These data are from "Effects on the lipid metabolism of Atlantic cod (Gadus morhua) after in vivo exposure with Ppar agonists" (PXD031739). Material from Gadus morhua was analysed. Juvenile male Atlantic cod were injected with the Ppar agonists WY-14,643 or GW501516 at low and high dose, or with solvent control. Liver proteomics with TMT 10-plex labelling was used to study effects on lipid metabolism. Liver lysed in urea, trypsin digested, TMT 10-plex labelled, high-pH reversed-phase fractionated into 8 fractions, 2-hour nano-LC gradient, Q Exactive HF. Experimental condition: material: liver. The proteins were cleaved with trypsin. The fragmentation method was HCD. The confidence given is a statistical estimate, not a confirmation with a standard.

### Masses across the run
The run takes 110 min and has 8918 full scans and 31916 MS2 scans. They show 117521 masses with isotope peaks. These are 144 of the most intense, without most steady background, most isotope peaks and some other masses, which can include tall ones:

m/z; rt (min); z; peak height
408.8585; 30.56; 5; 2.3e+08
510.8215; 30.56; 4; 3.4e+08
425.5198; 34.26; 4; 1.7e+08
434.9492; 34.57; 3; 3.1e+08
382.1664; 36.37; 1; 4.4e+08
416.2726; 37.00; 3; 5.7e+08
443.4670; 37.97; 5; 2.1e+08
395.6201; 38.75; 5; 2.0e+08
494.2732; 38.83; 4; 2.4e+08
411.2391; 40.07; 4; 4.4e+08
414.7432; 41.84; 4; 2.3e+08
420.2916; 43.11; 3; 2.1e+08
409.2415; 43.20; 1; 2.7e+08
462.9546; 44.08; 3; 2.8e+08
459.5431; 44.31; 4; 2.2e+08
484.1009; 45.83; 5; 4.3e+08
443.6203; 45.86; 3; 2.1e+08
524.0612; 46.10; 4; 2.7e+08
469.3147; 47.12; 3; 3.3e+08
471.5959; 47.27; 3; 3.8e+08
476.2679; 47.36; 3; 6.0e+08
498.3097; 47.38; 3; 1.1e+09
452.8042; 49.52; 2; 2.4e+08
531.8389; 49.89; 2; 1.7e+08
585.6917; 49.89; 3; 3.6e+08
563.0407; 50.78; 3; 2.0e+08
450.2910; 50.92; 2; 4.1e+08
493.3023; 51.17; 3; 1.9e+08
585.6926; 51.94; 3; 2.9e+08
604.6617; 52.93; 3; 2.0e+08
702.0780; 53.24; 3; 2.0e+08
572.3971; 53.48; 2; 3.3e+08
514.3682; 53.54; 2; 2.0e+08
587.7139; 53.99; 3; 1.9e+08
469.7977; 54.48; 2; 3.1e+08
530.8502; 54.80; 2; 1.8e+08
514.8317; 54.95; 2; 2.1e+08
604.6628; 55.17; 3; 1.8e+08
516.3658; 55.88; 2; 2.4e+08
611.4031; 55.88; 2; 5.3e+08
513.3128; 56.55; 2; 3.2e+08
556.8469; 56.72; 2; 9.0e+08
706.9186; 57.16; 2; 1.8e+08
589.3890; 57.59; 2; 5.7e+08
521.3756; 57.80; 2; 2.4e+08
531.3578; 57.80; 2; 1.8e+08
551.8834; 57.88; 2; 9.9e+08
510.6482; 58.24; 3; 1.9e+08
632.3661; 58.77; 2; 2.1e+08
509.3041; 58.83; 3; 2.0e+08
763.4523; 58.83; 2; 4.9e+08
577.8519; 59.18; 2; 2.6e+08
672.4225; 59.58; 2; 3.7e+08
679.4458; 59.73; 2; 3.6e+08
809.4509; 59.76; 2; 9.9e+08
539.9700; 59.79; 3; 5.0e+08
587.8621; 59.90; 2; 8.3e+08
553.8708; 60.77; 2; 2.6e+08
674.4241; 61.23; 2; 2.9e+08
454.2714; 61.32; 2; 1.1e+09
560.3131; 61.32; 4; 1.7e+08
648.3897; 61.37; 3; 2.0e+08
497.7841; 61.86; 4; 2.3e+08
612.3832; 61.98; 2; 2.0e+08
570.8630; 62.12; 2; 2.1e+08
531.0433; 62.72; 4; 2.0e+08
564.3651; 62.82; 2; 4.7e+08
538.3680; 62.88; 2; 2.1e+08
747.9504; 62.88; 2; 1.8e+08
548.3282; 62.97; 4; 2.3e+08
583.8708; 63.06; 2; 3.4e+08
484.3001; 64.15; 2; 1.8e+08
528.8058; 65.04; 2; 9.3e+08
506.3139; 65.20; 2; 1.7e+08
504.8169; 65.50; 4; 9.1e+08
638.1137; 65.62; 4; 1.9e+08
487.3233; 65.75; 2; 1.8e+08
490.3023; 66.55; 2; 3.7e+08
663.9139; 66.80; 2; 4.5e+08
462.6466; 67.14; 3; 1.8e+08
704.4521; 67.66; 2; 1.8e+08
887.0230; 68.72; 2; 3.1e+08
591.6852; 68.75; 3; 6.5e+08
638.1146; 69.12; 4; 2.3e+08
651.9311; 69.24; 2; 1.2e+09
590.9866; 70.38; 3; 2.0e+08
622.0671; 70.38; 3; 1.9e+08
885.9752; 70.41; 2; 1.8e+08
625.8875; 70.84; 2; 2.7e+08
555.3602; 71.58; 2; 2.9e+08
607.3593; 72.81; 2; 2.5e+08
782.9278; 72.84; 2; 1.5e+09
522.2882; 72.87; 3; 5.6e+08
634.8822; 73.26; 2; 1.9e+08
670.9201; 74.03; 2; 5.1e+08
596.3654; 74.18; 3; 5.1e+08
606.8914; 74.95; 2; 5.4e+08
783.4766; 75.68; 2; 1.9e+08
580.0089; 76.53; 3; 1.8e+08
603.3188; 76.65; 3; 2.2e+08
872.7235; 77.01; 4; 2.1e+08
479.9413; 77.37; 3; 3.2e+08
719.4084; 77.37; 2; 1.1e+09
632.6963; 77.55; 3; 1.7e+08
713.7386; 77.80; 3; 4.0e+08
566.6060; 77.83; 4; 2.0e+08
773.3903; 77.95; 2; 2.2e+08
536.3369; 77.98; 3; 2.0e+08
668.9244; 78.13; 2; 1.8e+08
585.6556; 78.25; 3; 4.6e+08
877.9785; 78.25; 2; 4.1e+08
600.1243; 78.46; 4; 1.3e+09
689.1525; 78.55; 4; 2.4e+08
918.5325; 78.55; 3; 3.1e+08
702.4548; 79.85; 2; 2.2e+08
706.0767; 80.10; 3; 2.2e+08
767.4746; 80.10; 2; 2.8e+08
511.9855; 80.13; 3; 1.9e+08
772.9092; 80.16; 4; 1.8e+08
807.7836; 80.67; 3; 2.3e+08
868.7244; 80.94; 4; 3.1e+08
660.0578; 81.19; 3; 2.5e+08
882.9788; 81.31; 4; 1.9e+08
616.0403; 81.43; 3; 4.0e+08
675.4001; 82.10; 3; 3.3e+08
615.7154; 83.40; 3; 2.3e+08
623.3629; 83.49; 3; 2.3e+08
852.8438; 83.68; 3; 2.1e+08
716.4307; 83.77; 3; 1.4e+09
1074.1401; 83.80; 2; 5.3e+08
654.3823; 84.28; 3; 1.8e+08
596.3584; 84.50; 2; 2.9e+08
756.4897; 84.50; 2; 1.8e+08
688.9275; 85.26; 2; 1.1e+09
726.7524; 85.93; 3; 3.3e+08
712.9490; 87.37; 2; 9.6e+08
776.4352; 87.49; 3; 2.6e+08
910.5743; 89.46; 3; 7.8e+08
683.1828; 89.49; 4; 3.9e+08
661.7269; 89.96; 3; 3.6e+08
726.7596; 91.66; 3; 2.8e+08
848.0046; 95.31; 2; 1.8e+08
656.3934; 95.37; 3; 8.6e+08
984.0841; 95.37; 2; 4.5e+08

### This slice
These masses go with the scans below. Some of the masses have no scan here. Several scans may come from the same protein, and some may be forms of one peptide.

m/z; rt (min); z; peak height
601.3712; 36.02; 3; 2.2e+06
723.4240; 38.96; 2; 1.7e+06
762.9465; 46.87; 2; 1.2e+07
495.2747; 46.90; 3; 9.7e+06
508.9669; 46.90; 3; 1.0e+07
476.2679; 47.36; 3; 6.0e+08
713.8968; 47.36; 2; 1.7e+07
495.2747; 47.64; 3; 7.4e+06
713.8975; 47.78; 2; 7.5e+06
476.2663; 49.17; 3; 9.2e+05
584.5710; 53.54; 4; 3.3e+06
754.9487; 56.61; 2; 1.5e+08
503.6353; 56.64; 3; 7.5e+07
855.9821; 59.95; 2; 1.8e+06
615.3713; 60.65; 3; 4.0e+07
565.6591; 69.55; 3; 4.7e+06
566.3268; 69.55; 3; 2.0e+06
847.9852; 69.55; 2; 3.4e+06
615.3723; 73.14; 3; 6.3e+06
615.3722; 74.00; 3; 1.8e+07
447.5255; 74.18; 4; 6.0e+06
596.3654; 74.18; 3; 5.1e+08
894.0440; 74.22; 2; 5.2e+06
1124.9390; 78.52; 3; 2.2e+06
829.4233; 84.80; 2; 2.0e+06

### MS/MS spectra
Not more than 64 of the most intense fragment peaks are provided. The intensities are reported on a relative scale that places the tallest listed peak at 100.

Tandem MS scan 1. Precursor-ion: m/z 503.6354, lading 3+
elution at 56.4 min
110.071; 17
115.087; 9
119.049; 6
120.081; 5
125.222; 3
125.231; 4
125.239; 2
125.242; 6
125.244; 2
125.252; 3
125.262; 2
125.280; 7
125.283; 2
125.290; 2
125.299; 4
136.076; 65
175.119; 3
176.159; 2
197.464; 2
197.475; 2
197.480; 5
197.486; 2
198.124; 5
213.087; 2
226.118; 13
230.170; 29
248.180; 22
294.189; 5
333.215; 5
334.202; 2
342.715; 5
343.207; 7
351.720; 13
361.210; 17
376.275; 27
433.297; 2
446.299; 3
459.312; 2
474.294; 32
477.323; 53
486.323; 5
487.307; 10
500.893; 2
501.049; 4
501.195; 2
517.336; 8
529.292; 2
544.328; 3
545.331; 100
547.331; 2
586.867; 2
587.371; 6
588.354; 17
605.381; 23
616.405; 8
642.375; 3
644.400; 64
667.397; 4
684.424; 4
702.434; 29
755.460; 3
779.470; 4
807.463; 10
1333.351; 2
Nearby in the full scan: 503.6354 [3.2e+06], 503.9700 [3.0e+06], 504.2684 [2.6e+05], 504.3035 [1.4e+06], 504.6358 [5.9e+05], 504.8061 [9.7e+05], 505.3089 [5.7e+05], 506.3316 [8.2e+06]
Fragment matches:
m/z 545.33: b3
m/z 136.08: imm Y
m/z 644.40: b4
m/z 477.32: y2
m/z 474.29: b2
m/z 702.43: y4
m/z 230.17: tag ion
m/z 376.28: y1
m/z 605.38: y3
m/z 588.35: y3-NH3
m/z 361.21: b1
m/z 351.72: y4^2+
m/z 226.12: int. PQ
m/z 807.46: b5
m/z 517.34: a3
m/z 616.41: a4
m/z 343.21: y4-NH3^2+
m/z 587.37: y3-H2O
m/z 342.72: y4-H2O^2+
m/z 198.12: int. PQ-CO
m/z 294.19: y3-H2O^2+
m/z 333.22: a1
m/z 684.42: y4-H2O
m/z 779.47: a5
m/z 446.30: a2
m/z 459.31: y2-H2O
Interpretation: [+229.1629]-MLAVYPQTK[+229.1629]
How sure: 0.99
Alternative assignments: none found
Protein: Hemoglobin subunit alpha-1 (hba1, P84609) (or a close relative)

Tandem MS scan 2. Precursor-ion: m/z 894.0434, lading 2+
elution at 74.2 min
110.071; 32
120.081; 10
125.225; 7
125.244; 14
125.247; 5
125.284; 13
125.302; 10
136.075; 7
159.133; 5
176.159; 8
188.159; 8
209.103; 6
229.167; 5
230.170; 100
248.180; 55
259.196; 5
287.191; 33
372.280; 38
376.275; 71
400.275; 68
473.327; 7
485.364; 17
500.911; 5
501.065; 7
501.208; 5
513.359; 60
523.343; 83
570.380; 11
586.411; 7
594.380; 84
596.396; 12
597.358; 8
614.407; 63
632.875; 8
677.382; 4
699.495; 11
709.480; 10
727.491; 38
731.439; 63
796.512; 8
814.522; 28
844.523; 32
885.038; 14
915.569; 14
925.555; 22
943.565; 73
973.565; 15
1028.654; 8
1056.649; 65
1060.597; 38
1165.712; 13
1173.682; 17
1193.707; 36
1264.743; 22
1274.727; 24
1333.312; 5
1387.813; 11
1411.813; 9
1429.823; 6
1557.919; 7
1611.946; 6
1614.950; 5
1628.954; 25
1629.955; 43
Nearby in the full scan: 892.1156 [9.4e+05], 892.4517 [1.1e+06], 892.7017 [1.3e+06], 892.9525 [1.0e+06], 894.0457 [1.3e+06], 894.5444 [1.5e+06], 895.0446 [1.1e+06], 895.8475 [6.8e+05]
Fragment matches:
m/z 230.17: tag ion
m/z 594.38: y3
m/z 523.34: y2
m/z 943.57: b7
m/z 376.28: y1
m/z 400.28: b2
m/z 1056.65: b8
m/z 614.41: b4
m/z 731.44: y4
m/z 513.36: b3
m/z 727.49: b5
m/z 1060.60: y7
m/z 372.28: a2
m/z 1193.71: b9
m/z 287.19: b1
m/z 110.07: imm H
m/z 844.52: y5
m/z 814.52: b6
m/z 1274.73: y9
m/z 1264.74: b10
m/z 925.56: b7-H2O
m/z 1173.68: y8
m/z 485.36: a3
m/z 973.57: y6
m/z 915.57: a7
m/z 885.04: prec-H2O^2+
m/z 1165.71: a9
m/z 596.40: b4-H2O
m/z 699.50: a5
m/z 1387.81: y10
m/z 120.08: imm F
m/z 709.48: b5-H2O
m/z 1411.81: b11
m/z 796.51: b6-H2O
m/z 597.36: b9^2+
m/z 1028.65: a8
m/z 632.88: b10^2+
m/z 586.41: a4
m/z 209.10: int. HA
m/z 259.20: a1
Interpretation: [+229.1629]-GLLTLSELHAFK[+229.1629]
How sure: 0.99
Alternative assignments: none found
Protein: Hemoglobin subunit alpha-1 (hba1, P84609) (or a close relative)

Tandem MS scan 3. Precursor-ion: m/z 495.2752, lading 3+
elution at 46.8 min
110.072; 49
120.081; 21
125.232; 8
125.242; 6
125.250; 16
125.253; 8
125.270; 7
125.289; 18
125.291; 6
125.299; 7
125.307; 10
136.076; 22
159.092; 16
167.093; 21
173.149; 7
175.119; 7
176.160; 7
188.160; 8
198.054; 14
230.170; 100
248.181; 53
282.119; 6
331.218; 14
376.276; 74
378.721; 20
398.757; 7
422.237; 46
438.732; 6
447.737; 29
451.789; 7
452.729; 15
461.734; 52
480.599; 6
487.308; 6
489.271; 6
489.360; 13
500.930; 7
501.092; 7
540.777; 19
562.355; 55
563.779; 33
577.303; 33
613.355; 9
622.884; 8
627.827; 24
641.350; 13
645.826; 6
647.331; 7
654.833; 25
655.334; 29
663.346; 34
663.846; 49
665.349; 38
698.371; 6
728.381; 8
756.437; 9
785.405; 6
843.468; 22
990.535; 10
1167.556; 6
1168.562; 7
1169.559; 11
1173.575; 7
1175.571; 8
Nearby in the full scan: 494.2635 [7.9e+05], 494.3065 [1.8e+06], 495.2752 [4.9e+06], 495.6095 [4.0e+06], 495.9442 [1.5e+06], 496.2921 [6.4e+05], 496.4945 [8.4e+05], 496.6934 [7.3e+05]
Fragment matches:
m/z 230.17: tag ion
m/z 376.28: y1
m/z 562.36: y2
m/z 461.73: b5^2+
m/z 110.07: imm H
m/z 422.24: y4^2+
m/z 577.30: y6^2+
m/z 843.47: y4
m/z 136.08: imm Y
m/z 120.08: imm F
m/z 378.72: y3^2+
m/z 159.09: imm W
m/z 452.73: b5-H2O^2+
m/z 331.22: b1
m/z 641.35: b3
m/z 990.54: y5
m/z 613.36: a3
m/z 756.44: y3
m/z 728.38: b4
m/z 489.27: prec-H2O^3+
m/z 282.12: int. SH[+57.0215]
Interpretation: [+229.1629]-TYFSH[+57.0215]WK[+229.1629]
How sure: 0.90
Alternative assignments: none found
Protein: Hemoglobin subunit alpha-1 (hba1, P84609) (or a close relative)

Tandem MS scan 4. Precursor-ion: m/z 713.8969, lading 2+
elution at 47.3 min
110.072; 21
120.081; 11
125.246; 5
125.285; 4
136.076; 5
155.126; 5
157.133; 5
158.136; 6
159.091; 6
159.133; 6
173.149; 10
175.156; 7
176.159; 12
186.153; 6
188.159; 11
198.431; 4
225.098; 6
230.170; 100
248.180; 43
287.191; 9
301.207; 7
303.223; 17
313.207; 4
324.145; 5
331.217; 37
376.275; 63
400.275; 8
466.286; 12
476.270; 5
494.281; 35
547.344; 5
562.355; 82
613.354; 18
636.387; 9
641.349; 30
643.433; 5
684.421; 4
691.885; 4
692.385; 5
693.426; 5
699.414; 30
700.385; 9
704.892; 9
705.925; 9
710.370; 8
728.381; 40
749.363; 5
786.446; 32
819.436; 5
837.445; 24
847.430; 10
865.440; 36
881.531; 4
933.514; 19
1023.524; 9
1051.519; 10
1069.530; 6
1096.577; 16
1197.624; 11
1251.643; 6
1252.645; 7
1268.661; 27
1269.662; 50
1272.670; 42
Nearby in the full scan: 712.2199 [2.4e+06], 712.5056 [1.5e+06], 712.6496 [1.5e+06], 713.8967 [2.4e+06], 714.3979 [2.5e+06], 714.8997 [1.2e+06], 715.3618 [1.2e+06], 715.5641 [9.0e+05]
Against scan 3, this peptide measures about 57.02 Da lighter. The peaks in common include that scan's b1, b3, b4, y1 and y2. Moved by the same mass: scan 3's y3 to 699.41, y4 to 786.45, y5 to 933.51.
Fragment matches:
m/z 230.17: tag ion
m/z 562.36: y2
m/z 376.28: y1
m/z 728.38: b4
m/z 331.22: b1
m/z 865.44: b5
m/z 494.28: b2
m/z 786.45: y4
m/z 699.41: y3
m/z 641.35: b3
m/z 837.45: a5
m/z 110.07: imm H
m/z 933.51: y5
m/z 613.35: a3
m/z 303.22: a1
m/z 1096.58: y6
m/z 466.29: a2
m/z 120.08: imm F
m/z 847.43: b5-H2O
m/z 1051.52: b6
m/z 704.89: prec-H2O^2+
m/z 1023.52: a6
m/z 700.39: a4
m/z 710.37: b4-H2O
m/z 159.09: imm W
m/z 225.10: int. SH
m/z 324.15: int. HW
m/z 476.27: b2-H2O
m/z 136.08: imm Y
Interpretation: [+229.1629]-TYFSHWK[+229.1629]
How sure: 0.99
Alternative assignments: none found
Protein: Hemoglobin subunit alpha-1 (hba1, P84609) (or a close relative)

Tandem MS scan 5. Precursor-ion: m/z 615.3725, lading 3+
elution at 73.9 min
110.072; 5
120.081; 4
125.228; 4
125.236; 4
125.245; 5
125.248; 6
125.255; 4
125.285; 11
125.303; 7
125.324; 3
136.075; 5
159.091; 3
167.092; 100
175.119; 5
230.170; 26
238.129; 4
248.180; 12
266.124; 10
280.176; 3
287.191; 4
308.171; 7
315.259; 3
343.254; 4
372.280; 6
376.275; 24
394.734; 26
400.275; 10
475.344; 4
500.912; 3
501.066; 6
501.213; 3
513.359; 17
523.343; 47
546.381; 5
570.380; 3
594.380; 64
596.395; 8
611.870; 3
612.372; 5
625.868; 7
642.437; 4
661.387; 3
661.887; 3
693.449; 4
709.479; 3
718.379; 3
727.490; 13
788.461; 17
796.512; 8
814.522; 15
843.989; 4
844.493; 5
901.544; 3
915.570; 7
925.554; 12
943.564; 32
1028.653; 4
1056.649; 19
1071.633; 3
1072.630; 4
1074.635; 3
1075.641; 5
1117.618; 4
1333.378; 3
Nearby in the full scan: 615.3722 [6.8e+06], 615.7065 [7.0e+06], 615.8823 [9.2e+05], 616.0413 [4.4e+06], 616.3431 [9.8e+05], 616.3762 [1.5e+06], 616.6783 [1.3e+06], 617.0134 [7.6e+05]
Against scan 2, the neutral mass is about 57.02 Da heavier. Shared peaks include that scan's b3, b5, b6, b7, b8, y1, y2 and y3. Shifted by that mass, divided by the ion's charge: that scan's b9^2+ to 625.87, b10^2+ to 661.39, y4 to 788.46, y5 to 901.54, y7 to 1117.62.
Fragment matches:
m/z 594.38: y3
m/z 523.34: y2
m/z 943.56: b7
m/z 230.17: tag ion
m/z 394.73: y4^2+
m/z 376.28: y1
m/z 1056.65: b8
m/z 788.46: y4
m/z 513.36: b3
m/z 814.52: b6
m/z 727.49: b5
m/z 925.55: b7-H2O
m/z 400.28: b2
m/z 266.12: int. H[+57.0215]A
m/z 796.51: b6-H2O
m/z 596.40: b4-H2O
m/z 915.57: a7
m/z 625.87: b9^2+
m/z 308.17: int. LH[+57.0215]
m/z 372.28: a2
m/z 110.07: imm H
m/z 1028.65: a8
m/z 287.19: b1
m/z 238.13: int. H[+57.0215]A-CO
m/z 120.08: imm F
m/z 1117.62: y7
m/z 661.89: b10^2+ isotope
m/z 709.48: b5-H2O
m/z 661.39: b10^2+
m/z 901.54: y5
m/z 280.18: int. LH[+57.0215]-CO
Interpretation: [+229.1629]-GLLTLSELH[+57.0215]AFK[+229.1629]
How sure: 0.90
Alternative assignments: none found
Protein: Hemoglobin subunit alpha-1 (hba1, P84609) (or a close relative)

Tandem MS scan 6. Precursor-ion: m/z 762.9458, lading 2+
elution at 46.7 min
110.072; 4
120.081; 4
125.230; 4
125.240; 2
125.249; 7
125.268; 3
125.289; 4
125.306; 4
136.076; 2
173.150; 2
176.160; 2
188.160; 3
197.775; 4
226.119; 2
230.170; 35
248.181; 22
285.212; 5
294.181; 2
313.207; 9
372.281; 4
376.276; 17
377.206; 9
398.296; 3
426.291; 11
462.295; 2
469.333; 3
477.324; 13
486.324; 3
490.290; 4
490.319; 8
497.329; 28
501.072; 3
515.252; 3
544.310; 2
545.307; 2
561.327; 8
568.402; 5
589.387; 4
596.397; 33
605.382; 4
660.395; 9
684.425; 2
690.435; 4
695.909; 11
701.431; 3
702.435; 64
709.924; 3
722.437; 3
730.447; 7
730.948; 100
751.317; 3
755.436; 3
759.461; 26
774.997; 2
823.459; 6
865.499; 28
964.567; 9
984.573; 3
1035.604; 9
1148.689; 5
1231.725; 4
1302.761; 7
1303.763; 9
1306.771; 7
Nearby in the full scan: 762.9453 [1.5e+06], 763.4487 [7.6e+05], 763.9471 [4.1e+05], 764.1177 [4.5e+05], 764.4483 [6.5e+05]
Against scan 1, this peptide measures about 15.99 Da heavier. Shared peaks include that scan's y1, y2, y3 and y4. Moved by the same mass: that scan's b1 to 377.21, b2 to 490.29, b3 to 561.33, b4 to 660.40, b5 to 823.46.
Fragment matches:
m/z 730.95: prec-CH4SO^2+
m/z 702.44: y4
m/z 230.17: tag ion
m/z 596.40: b4-CH4SO
m/z 865.50: y5
m/z 497.33: b3-CH4SO
m/z 759.46: b5-CH4SO
m/z 376.28: y1
m/z 477.32: y2
m/z 426.29: b2-CH4SO
m/z 660.40: b4
m/z 1035.60: y7
m/z 964.57: y6
m/z 377.21: b1
m/z 561.33: b3
m/z 823.46: b5
m/z 1148.69: y8
m/z 605.38: y3
m/z 490.29: b2
m/z 984.57: b7-CH4SO
m/z 136.08: imm Y
m/z 684.43: y4-H2O
m/z 462.30: a2
Interpretation: [+229.1629]-M[+15.9949]LAVYPQTK[+229.1629]
How sure: 0.99
Alternative assignments: none found
Protein: Hemoglobin subunit alpha-1 (hba1, P84609) (or a close relative)

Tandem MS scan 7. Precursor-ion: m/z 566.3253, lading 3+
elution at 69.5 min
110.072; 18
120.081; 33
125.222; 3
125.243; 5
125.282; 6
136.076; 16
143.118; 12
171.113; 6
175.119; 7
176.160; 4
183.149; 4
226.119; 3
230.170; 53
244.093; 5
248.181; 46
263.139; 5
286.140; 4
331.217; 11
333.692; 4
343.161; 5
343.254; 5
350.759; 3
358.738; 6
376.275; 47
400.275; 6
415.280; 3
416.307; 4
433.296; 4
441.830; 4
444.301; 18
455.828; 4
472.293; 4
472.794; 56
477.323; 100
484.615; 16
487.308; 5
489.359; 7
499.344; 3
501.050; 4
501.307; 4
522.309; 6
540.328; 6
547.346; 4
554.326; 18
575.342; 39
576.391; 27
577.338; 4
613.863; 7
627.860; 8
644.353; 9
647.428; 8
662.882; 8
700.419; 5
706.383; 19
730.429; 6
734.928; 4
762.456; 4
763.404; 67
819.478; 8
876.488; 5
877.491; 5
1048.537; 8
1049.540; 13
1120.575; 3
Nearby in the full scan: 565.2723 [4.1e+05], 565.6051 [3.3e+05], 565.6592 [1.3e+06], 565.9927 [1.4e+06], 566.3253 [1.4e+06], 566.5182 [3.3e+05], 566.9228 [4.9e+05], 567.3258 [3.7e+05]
Fragment matches:
m/z 477.32: y2
m/z 763.40: b5
m/z 230.17: tag ion
m/z 376.28: y1
m/z 575.34: b3
m/z 576.39: y3
m/z 706.38: b4
m/z 444.30: b2
m/z 1049.54: b8 isotope
m/z 143.12: int. GI-CO
m/z 331.22: b1
m/z 819.48: y6
m/z 647.43: y4
m/z 1048.54: b8
m/z 171.11: int. GI
m/z 877.49: b6 isotope
m/z 244.09: int. GDA
m/z 343.16: int. GIGD
m/z 876.49: b6
m/z 416.31: a2
m/z 286.14: int. IGD
m/z 547.35: a3
m/z 762.46: y5
Interpretation: [+229.1629]-TIMMGIGDAVTK[+229.1629] selected as M+2
How sure: 0.99
Alternative assignments: none found
Protein: Hemoglobin subunit alpha-1 (hba1, P84609) (or a close relative)

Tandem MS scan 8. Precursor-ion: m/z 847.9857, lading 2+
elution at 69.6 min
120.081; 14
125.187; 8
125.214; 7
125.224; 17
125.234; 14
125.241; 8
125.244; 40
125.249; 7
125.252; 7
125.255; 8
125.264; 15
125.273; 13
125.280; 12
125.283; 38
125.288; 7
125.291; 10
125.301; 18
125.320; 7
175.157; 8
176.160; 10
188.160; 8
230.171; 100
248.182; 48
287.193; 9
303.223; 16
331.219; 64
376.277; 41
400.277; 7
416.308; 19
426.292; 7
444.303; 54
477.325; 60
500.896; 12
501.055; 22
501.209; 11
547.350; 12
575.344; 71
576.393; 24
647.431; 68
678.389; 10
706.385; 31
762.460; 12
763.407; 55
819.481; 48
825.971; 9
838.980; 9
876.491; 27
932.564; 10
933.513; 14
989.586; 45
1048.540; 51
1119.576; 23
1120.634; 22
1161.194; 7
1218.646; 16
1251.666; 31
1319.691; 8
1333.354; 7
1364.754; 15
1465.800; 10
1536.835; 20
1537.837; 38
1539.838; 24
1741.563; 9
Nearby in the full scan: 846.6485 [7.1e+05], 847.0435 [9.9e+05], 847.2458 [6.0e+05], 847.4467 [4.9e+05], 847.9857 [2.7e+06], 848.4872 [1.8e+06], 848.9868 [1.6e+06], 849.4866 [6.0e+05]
Fragment matches:
m/z 230.17: tag ion
m/z 575.34: b3
m/z 647.43: y4
m/z 331.22: b1
m/z 477.33: y2
m/z 763.41: b5
m/z 444.30: b2
m/z 1048.54: b8
m/z 819.48: y6
m/z 989.59: y8
m/z 376.28: y1
m/z 1251.67: y10
m/z 706.39: b4
m/z 876.49: b6
m/z 576.39: y3
m/z 1119.58: b9
m/z 1120.63: y9
m/z 416.31: a2
m/z 1218.65: b10
m/z 303.22: a1
m/z 1364.75: y11
m/z 933.51: b7
m/z 547.35: a3
m/z 762.46: y5
m/z 678.39: a4
m/z 932.56: y7
m/z 838.98: prec-H2O^2+
m/z 1319.69: b11
m/z 426.29: b2-H2O
Interpretation: [+229.1629]-TIMMGIGDAVTK[+229.1629]
How sure: 0.99
Alternative assignments: none found
Protein: Hemoglobin subunit alpha-1 (hba1, P84609) (or a close relative)

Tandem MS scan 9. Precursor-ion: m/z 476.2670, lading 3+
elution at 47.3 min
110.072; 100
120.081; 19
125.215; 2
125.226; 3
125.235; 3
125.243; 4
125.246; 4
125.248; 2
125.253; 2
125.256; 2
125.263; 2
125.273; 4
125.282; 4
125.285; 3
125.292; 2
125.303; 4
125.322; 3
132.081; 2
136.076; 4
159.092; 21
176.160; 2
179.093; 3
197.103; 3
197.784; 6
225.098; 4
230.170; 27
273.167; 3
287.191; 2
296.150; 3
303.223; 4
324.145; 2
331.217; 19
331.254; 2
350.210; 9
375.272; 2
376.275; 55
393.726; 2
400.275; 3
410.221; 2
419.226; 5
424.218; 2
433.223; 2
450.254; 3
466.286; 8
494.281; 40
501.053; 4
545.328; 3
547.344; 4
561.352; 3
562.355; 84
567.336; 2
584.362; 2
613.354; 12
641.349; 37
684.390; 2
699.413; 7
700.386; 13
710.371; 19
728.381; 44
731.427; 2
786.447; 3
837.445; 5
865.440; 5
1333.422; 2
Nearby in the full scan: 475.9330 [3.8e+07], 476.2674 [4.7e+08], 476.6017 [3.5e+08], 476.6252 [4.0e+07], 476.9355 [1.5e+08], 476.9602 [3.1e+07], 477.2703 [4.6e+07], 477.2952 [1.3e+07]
The same neutral mass as scan 4, in a different charge state and at about the same time. Shared peaks include that scan's b2, b3, b4, b5, y1, y2, y3 and y4.
Fragment matches:
m/z 110.07: imm H
m/z 562.36: y2
m/z 376.28: y1
m/z 728.38: b4
m/z 494.28: b2
m/z 641.35: b3
m/z 230.17: tag ion
m/z 159.09: imm W
m/z 120.08: imm F
m/z 331.22: b1
m/z 710.37: b4-H2O
m/z 700.39: a4
m/z 613.35: a3
m/z 350.21: y3^2+
m/z 466.29: a2
m/z 699.41: y3
m/z 837.45: a5
m/z 865.44: b5
m/z 303.22: a1
m/z 136.08: imm Y
m/z 225.10: int. SH
m/z 545.33: y2-NH3
m/z 786.45: y4
m/z 273.17: y2-NH3^2+
m/z 296.15: int. HW-CO
m/z 197.10: int. SH-CO
m/z 433.22: b5^2+
m/z 324.15: int. HW
m/z 424.22: b5-H2O^2+
m/z 393.73: y4^2+
Interpretation: [+229.1629]-TYFSHWK[+229.1629]
How sure: 0.99
Alternative assignments: none found
Protein: Hemoglobin subunit alpha-1 (hba1, P84609) (or a close relative)

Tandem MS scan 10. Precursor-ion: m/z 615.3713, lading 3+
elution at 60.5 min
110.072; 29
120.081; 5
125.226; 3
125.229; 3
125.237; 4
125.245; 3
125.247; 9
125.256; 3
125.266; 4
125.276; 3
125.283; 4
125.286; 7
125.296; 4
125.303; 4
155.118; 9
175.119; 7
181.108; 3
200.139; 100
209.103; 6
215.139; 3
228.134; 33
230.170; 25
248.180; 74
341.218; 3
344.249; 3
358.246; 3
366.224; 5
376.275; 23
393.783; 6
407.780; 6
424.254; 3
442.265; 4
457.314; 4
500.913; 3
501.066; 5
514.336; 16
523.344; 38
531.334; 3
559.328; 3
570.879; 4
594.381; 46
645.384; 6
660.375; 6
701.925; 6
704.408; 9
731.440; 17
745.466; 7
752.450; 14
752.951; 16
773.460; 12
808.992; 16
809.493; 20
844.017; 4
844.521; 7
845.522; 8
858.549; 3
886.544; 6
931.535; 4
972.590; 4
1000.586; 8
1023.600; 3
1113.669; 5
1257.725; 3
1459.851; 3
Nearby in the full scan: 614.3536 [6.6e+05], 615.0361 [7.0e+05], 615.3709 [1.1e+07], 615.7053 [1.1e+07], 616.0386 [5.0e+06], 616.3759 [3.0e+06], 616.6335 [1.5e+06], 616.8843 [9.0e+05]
Fragment matches:
m/z 594.38: y3
m/z 523.34: y2
m/z 110.07: imm H
m/z 230.17: tag ion
m/z 376.28: y1
m/z 731.44: y4
m/z 1000.59: b7
m/z 844.52: y5
m/z 1113.67: b8
m/z 366.22: y4^2+
m/z 120.08: imm F
m/z 972.59: a7
Interpretation: [+229.1629]-GLLTLSE[+57.0215]LHAFK[+229.1629]
How sure: 0.35
Alternative assignments: none found
Protein: Hemoglobin subunit alpha-1 (hba1, P84609) (or a close relative), if the peptide is right

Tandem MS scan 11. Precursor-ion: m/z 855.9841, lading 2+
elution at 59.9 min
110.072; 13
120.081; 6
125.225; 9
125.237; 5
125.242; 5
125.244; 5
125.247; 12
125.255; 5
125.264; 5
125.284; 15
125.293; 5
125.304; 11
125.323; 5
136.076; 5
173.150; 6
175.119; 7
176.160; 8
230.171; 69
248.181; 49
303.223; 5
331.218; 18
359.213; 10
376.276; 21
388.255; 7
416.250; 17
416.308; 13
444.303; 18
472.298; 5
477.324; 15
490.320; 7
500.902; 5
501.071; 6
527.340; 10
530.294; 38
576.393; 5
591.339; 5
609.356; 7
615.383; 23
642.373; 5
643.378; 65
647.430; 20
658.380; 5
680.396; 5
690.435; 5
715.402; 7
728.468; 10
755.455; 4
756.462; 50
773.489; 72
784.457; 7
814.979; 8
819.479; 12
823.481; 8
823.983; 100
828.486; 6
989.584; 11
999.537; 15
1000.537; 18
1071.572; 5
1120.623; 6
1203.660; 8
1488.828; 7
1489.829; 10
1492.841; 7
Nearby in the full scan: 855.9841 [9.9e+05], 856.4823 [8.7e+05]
Against scan 8, the neutral mass is about 16.00 Da heavier. Shared peaks include that scan's b2, y1, y2, y3, y4, y6, y8 and y9. Shifted by that mass: that scan's b3 to 591.34.
Fragment matches:
m/z 823.98: prec-CH4SO^2+
m/z 230.17: tag ion
m/z 376.28: y1
m/z 647.43: y4
m/z 331.22: b1
m/z 1000.54: b8-CH4SO
m/z 444.30: b2
m/z 477.32: y2
m/z 416.31: a2
m/z 819.48: y6
m/z 989.58: y8
m/z 527.34: b3-CH4SO
m/z 1203.66: y10-CH4SO
m/z 715.40: b5-CH4SO
m/z 1120.62: y9
m/z 828.49: b6-CH4SO
m/z 303.22: a1
m/z 576.39: y3
m/z 658.38: b4-CH4SO
m/z 1071.57: b9-CH4SO
m/z 591.34: b3
Interpretation: [+229.1629]-TIM[+15.9949]MGIGDAVTK[+229.1629]
How sure: 0.99
Alternative assignments: none found
Protein: Hemoglobin subunit alpha-1 (hba1, P84609) (or a close relative)

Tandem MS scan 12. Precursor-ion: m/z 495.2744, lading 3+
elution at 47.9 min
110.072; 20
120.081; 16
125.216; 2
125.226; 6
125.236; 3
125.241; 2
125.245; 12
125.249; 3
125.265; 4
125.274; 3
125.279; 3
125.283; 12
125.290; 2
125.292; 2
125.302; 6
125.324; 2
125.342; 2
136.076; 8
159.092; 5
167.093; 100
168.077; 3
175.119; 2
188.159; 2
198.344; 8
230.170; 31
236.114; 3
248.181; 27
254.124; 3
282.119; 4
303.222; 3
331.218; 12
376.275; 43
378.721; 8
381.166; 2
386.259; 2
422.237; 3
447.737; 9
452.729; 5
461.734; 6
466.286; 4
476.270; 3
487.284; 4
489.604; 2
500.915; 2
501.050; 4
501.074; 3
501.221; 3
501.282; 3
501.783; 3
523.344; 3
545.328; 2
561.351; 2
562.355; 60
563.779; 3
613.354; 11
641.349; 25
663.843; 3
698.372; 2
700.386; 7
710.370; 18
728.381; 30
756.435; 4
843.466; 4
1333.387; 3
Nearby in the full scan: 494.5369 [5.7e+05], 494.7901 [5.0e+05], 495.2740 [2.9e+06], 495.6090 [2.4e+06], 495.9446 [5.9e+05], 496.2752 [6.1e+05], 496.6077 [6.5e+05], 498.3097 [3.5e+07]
Same precursor as scan 3. Shared peaks include scan 3's b4, b5^2+, y1, y2, y3, y3^2+, y4 and y4^2+.
Fragment matches:
m/z 562.36: y2
m/z 376.28: y1
m/z 230.17: tag ion
m/z 728.38: b4
m/z 641.35: b3
m/z 110.07: imm H
m/z 710.37: b4-H2O
m/z 120.08: imm F
m/z 331.22: b1
m/z 613.35: a3
m/z 136.08: imm Y
m/z 378.72: y3^2+
m/z 700.39: a4
m/z 461.73: b5^2+
m/z 159.09: imm W
m/z 452.73: b5-H2O^2+
m/z 756.44: y3
m/z 282.12: int. SH[+57.0215]
m/z 466.29: a2
m/z 843.47: y4
m/z 303.22: a1
m/z 422.24: y4^2+
m/z 254.12: int. SH[+57.0215]-CO
m/z 476.27: b2-H2O
m/z 545.33: y2-NH3
m/z 381.17: int. H[+57.0215]W
Interpretation: [+229.1629]-TYFSH[+57.0215]WK[+229.1629]
How sure: 0.90
Alternative assignments: none found
Protein: Hemoglobin subunit alpha-1 (hba1, P84609) (or a close relative)

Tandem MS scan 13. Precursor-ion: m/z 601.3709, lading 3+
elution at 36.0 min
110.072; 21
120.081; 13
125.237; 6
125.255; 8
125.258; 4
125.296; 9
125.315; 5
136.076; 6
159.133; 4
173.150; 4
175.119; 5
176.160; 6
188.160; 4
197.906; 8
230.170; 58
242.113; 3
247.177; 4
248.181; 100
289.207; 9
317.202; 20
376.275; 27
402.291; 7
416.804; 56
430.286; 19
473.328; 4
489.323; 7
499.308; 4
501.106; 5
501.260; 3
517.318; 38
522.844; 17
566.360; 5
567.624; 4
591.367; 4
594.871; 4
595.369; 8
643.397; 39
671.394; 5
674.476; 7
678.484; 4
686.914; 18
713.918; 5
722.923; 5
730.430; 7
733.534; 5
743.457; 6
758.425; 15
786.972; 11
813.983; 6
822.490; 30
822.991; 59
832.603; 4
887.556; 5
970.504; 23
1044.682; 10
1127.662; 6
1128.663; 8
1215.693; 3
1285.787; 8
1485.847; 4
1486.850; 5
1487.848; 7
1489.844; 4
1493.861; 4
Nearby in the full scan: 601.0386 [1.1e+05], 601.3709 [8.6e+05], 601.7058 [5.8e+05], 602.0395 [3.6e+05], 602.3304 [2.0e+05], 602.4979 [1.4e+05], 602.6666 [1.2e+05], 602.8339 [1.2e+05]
Fragment matches:
m/z 230.17: tag ion
m/z 416.80: y3^2+
m/z 643.40: y8^2+
m/z 517.32: b3
m/z 376.28: y1
m/z 970.50: b8
m/z 317.20: b1
m/z 430.29: b2
m/z 686.91: y9^2+
m/z 522.84: y5^2+
m/z 758.43: b6
m/z 1044.68: y5
m/z 289.21: a1
m/z 1285.79: y8
m/z 595.37: prec-H2O^3+
m/z 402.29: a2
m/z 489.32: a3
m/z 730.43: a6
m/z 743.46: y10^2+
m/z 733.53: y2
m/z 671.39: b5
m/z 713.92: b10^2+
m/z 566.36: y6^2+
m/z 832.60: y3
m/z 499.31: b3-H2O
m/z 594.87: y7^2+
m/z 242.11: int. SPG
Interpretation: [+229.1629]-SLSPGSPDVK[+229.1629]K[+229.1629]
How sure: 0.99
Alternative assignments: none found
Protein: Hemoglobin subunit alpha-1 (hba1, P84609) (or a close relative)

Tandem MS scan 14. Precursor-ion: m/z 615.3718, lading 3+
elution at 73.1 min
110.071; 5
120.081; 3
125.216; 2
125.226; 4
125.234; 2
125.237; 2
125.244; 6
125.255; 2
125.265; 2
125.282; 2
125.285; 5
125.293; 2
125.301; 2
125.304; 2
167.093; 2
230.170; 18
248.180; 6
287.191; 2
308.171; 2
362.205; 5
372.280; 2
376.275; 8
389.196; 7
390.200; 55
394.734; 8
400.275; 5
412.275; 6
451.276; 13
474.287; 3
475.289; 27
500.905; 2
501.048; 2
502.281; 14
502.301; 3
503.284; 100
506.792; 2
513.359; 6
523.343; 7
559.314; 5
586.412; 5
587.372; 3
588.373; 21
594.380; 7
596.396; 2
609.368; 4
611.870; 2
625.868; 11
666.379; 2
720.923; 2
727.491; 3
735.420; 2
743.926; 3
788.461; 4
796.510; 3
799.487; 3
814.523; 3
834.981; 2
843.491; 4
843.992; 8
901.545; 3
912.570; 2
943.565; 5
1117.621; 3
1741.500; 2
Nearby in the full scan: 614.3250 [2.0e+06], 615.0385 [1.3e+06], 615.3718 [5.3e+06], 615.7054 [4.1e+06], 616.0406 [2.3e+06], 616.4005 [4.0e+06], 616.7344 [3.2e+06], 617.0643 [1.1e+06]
The same precursor as scan 5. Recurring here: that scan's b9^2+, y1, y2, y3, y4, y4^2+, y5 and y7.
Fragment matches:
m/z 230.17: tag ion
m/z 451.28: y5^2+
m/z 625.87: b9^2+
m/z 376.28: y1
m/z 394.73: y4^2+
m/z 523.34: y2
m/z 594.38: y3
m/z 513.36: b3
m/z 110.07: imm H
m/z 559.31: y7^2+
m/z 943.57: b7
m/z 400.28: b2
m/z 609.37: prec-H2O^3+
m/z 788.46: y4
m/z 727.49: b5
m/z 120.08: imm F
m/z 814.52: b6
m/z 901.55: y5
m/z 1117.62: y7
m/z 796.51: b6-H2O
m/z 287.19: b1
m/z 506.79: y6-H2O^2+
m/z 372.28: a2
m/z 666.38: y9^2+
m/z 596.40: b4-H2O
Interpretation: [+229.1629]-GLLTLSELH[+57.0215]AFK[+229.1629]
How sure: 0.90
Alternative assignments: none found
Protein: Hemoglobin subunit alpha-1 (hba1, P84609) (or a close relative)

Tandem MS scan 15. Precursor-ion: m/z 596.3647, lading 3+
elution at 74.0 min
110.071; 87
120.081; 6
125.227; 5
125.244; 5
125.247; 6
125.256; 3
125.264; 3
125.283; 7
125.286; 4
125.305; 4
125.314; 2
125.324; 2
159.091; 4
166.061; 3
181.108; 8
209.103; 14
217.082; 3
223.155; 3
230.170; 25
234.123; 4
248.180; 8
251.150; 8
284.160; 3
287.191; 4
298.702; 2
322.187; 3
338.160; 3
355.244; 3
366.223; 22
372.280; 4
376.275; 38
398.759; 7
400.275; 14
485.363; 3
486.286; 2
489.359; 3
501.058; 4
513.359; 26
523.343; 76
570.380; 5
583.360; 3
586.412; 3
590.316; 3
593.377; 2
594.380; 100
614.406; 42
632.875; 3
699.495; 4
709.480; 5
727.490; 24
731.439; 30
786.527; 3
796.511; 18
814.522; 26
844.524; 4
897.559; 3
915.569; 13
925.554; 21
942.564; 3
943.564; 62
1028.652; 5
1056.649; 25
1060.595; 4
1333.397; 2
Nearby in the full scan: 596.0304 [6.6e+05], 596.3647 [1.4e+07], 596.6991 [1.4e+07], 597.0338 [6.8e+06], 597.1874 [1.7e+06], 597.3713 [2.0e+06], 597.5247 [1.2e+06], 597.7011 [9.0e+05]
The same neutral mass as scan 2, in a different charge state and at about the same time. The peaks in common include that scan's b8, b10^2+, y1, y2, y3, y4, y5 and y7.
Fragment matches:
m/z 594.38: y3
m/z 110.07: imm H
m/z 523.34: y2
m/z 943.56: b7
m/z 614.41: b4
m/z 376.28: y1
m/z 731.44: y4
m/z 814.52: b6
m/z 513.36: b3
m/z 1056.65: b8
m/z 230.17: tag ion
m/z 727.49: b5
m/z 366.22: y4^2+
m/z 925.55: b7-H2O
m/z 796.51: b6-H2O
m/z 209.10: int. HA
m/z 400.28: b2
m/z 915.57: a7
m/z 181.11: int. HA-CO
m/z 251.15: int. LH
m/z 120.08: imm F
m/z 709.48: b5-H2O
m/z 1028.65: a8
m/z 844.52: y5
m/z 287.19: b1
m/z 372.28: a2
m/z 1060.60: y7
m/z 699.50: a5
m/z 786.53: a6
m/z 223.16: int. LH-CO
m/z 217.08: int. SE
m/z 632.88: b10^2+
m/z 485.36: a3
m/z 586.41: a4
m/z 322.19: int. LHA
Interpretation: [+229.1629]-GLLTLSELHAFK[+229.1629]
How sure: 0.99
Alternative assignments: none found
Protein: Hemoglobin subunit alpha-1 (hba1, P84609) (or a close relative)

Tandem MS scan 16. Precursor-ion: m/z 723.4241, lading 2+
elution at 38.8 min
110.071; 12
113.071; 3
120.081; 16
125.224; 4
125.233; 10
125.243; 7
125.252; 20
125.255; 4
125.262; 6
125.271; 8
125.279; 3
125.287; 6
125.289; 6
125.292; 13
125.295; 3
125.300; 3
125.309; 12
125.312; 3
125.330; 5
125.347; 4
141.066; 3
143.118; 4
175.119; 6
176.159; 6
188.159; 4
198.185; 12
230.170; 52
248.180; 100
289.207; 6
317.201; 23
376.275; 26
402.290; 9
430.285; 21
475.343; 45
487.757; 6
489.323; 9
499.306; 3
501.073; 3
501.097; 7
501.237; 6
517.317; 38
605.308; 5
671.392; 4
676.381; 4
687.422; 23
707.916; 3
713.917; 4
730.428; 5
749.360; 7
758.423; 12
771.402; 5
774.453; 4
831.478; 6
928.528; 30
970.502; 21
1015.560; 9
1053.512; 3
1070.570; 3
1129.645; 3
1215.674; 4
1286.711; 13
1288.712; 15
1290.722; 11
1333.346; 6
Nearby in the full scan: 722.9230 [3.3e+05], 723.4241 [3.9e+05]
Fragment matches:
m/z 230.17: tag ion
m/z 475.34: y2
m/z 517.32: b3
m/z 928.53: y7
m/z 376.28: y1
m/z 687.42: y4
m/z 317.20: b1
m/z 430.29: b2
m/z 970.50: b8
m/z 758.42: b6
m/z 1015.56: y8
m/z 402.29: a2
m/z 489.32: a3
m/z 289.21: a1
m/z 831.48: y6
m/z 730.43: a6
m/z 671.39: b5
m/z 774.45: y5
m/z 713.92: prec-H2O^2+
m/z 499.31: b3-H2O
Interpretation: [+229.1629]-SLSPGSPDVK[+229.1629] selected as M+1
How sure: 0.99
Alternative assignments: none found
Protein: Hemoglobin subunit alpha-1 (hba1, P84609) (or a close relative)

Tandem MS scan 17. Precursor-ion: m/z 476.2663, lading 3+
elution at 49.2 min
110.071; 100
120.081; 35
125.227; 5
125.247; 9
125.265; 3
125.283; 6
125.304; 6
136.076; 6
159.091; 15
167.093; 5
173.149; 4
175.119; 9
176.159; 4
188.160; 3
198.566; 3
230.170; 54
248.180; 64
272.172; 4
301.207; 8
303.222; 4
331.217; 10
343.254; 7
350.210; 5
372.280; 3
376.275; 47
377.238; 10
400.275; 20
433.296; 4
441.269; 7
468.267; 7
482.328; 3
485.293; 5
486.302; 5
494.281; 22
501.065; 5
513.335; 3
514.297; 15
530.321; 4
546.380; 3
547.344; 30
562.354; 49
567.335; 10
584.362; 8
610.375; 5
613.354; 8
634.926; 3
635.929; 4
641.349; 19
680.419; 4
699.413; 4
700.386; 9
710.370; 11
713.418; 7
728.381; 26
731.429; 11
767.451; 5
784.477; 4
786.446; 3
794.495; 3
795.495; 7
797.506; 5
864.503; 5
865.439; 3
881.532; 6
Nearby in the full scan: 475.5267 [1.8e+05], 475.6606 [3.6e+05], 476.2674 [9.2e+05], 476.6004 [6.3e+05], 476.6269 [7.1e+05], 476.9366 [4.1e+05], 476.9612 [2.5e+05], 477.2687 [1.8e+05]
The same precursor as scan 9, but 2 min later. Shared peaks include scan 9's b3, b4, b5, y1, y2, y3, y3^2+ and y4.
Fragment matches:
m/z 110.07: imm H
m/z 230.17: tag ion
m/z 562.35: y2
m/z 376.28: y1
m/z 120.08: imm F
m/z 728.38: b4
m/z 494.28: b2
m/z 641.35: b3
m/z 159.09: imm W
m/z 710.37: b4-H2O
m/z 331.22: b1
m/z 700.39: a4
m/z 613.35: a3
m/z 136.08: imm Y
m/z 350.21: y3^2+
m/z 303.22: a1
m/z 699.41: y3
m/z 865.44: b5
m/z 786.45: y4
Interpretation: [+229.1629]-TYFSHWK[+229.1629]
How sure: 0.99
Alternative assignments: none found
Protein: Hemoglobin subunit alpha-1 (hba1, P84609) (or a close relative)

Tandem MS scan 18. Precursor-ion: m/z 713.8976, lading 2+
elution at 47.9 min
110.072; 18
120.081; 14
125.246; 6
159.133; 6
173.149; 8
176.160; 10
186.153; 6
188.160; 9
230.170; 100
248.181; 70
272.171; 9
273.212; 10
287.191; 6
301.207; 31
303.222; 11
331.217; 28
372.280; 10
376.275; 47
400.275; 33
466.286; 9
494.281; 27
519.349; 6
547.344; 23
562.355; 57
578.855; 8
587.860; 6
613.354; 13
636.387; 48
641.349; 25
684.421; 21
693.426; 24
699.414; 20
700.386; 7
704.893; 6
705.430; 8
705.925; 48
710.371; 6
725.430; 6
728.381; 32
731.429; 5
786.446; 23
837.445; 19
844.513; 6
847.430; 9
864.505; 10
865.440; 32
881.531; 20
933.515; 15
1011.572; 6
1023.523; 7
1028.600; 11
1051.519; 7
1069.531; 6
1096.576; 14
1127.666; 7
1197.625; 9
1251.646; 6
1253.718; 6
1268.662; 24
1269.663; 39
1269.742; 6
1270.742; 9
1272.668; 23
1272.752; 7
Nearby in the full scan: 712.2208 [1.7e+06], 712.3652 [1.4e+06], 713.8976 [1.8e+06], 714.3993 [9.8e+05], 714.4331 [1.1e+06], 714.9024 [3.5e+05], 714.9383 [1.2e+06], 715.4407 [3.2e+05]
The same precursor as scan 4. Shared peaks include scan 4's b5, b6, y1, y2, y3, y4, y5 and y6.
Fragment matches:
m/z 230.17: tag ion
m/z 562.36: y2
m/z 376.28: y1
m/z 865.44: b5
m/z 728.38: b4
m/z 331.22: b1
m/z 494.28: b2
m/z 641.35: b3
m/z 786.45: y4
m/z 699.41: y3
m/z 837.45: a5
m/z 110.07: imm H
m/z 933.52: y5
m/z 1096.58: y6
m/z 120.08: imm F
m/z 613.35: a3
m/z 303.22: a1
m/z 847.43: b5-H2O
m/z 466.29: a2
m/z 1051.52: b6
m/z 1023.52: a6
m/z 700.39: a4
m/z 704.89: prec-H2O^2+
m/z 710.37: b4-H2O
Interpretation: [+229.1629]-TYFSHWK[+229.1629]
How sure: 0.99
Alternative assignments: none found
Protein: Hemoglobin subunit alpha-1 (hba1, P84609) (or a close relative)

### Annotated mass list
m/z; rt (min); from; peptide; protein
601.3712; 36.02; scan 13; [+229.1629]-SLSPGSPDVK[+229.1629]K[+229.1629]; hba1 (or a close relative)
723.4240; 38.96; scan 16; [+229.1629]-SLSPGSPDVK[+229.1629] selected as M+1; hba1 (or a close relative)
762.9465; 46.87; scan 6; [+229.1629]-M[+15.9949]LAVYPQTK[+229.1629]; hba1 (or a close relative)
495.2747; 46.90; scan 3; [+229.1629]-TYFSH[+57.0215]WK[+229.1629]; hba1 (or a close relative)
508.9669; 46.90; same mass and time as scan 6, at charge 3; [+229.1629]-M[+15.9949]LAVYPQTK[+229.1629]; hba1 (or a close relative)
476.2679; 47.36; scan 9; [+229.1629]-TYFSHWK[+229.1629]; hba1 (or a close relative)
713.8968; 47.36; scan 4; [+229.1629]-TYFSHWK[+229.1629]; hba1 (or a close relative)
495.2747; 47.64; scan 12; [+229.1629]-TYFSH[+57.0215]WK[+229.1629]; hba1 (or a close relative)
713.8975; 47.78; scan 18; [+229.1629]-TYFSHWK[+229.1629]; hba1 (or a close relative)
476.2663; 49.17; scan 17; [+229.1629]-TYFSHWK[+229.1629]; hba1 (or a close relative)
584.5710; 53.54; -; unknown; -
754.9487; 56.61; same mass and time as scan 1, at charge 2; [+229.1629]-MLAVYPQTK[+229.1629]; hba1 (or a close relative)
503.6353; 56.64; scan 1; [+229.1629]-MLAVYPQTK[+229.1629]; hba1 (or a close relative)
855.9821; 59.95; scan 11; [+229.1629]-TIM[+15.9949]MGIGDAVTK[+229.1629]; hba1 (or a close relative)
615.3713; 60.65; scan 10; [+229.1629]-GLLTLSE[+57.0215]LHAFK[+229.1629] (only a guess); hba1 (or a close relative), if the peptide is right
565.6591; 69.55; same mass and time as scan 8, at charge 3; [+229.1629]-TIMMGIGDAVTK[+229.1629]; hba1 (or a close relative)
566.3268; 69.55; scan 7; [+229.1629]-TIMMGIGDAVTK[+229.1629] selected as M+2; hba1 (or a close relative)
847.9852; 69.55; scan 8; [+229.1629]-TIMMGIGDAVTK[+229.1629]; hba1 (or a close relative)
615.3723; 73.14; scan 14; [+229.1629]-GLLTLSELH[+57.0215]AFK[+229.1629]; hba1 (or a close relative)
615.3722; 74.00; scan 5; [+229.1629]-GLLTLSELH[+57.0215]AFK[+229.1629]; hba1 (or a close relative)
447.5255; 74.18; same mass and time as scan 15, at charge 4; [+229.1629]-GLLTLSELHAFK[+229.1629]; hba1 (or a close relative)
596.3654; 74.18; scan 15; [+229.1629]-GLLTLSELHAFK[+229.1629]; hba1 (or a close relative)
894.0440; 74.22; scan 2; [+229.1629]-GLLTLSELHAFK[+229.1629]; hba1 (or a close relative)
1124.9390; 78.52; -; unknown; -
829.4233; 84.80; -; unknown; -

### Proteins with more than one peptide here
- Scans 1, 2, 3, 4, 5, 6, 7, 8, 9, 11, 12, 13, 14, 15, 16, 17 and 18: 6 peptides of Hemoglobin subunit alpha-1 (hba1, P84609). These scans cover residues 33-59, 63-74 and 81-92 of its 143 residues. Scan 10 may belong here too.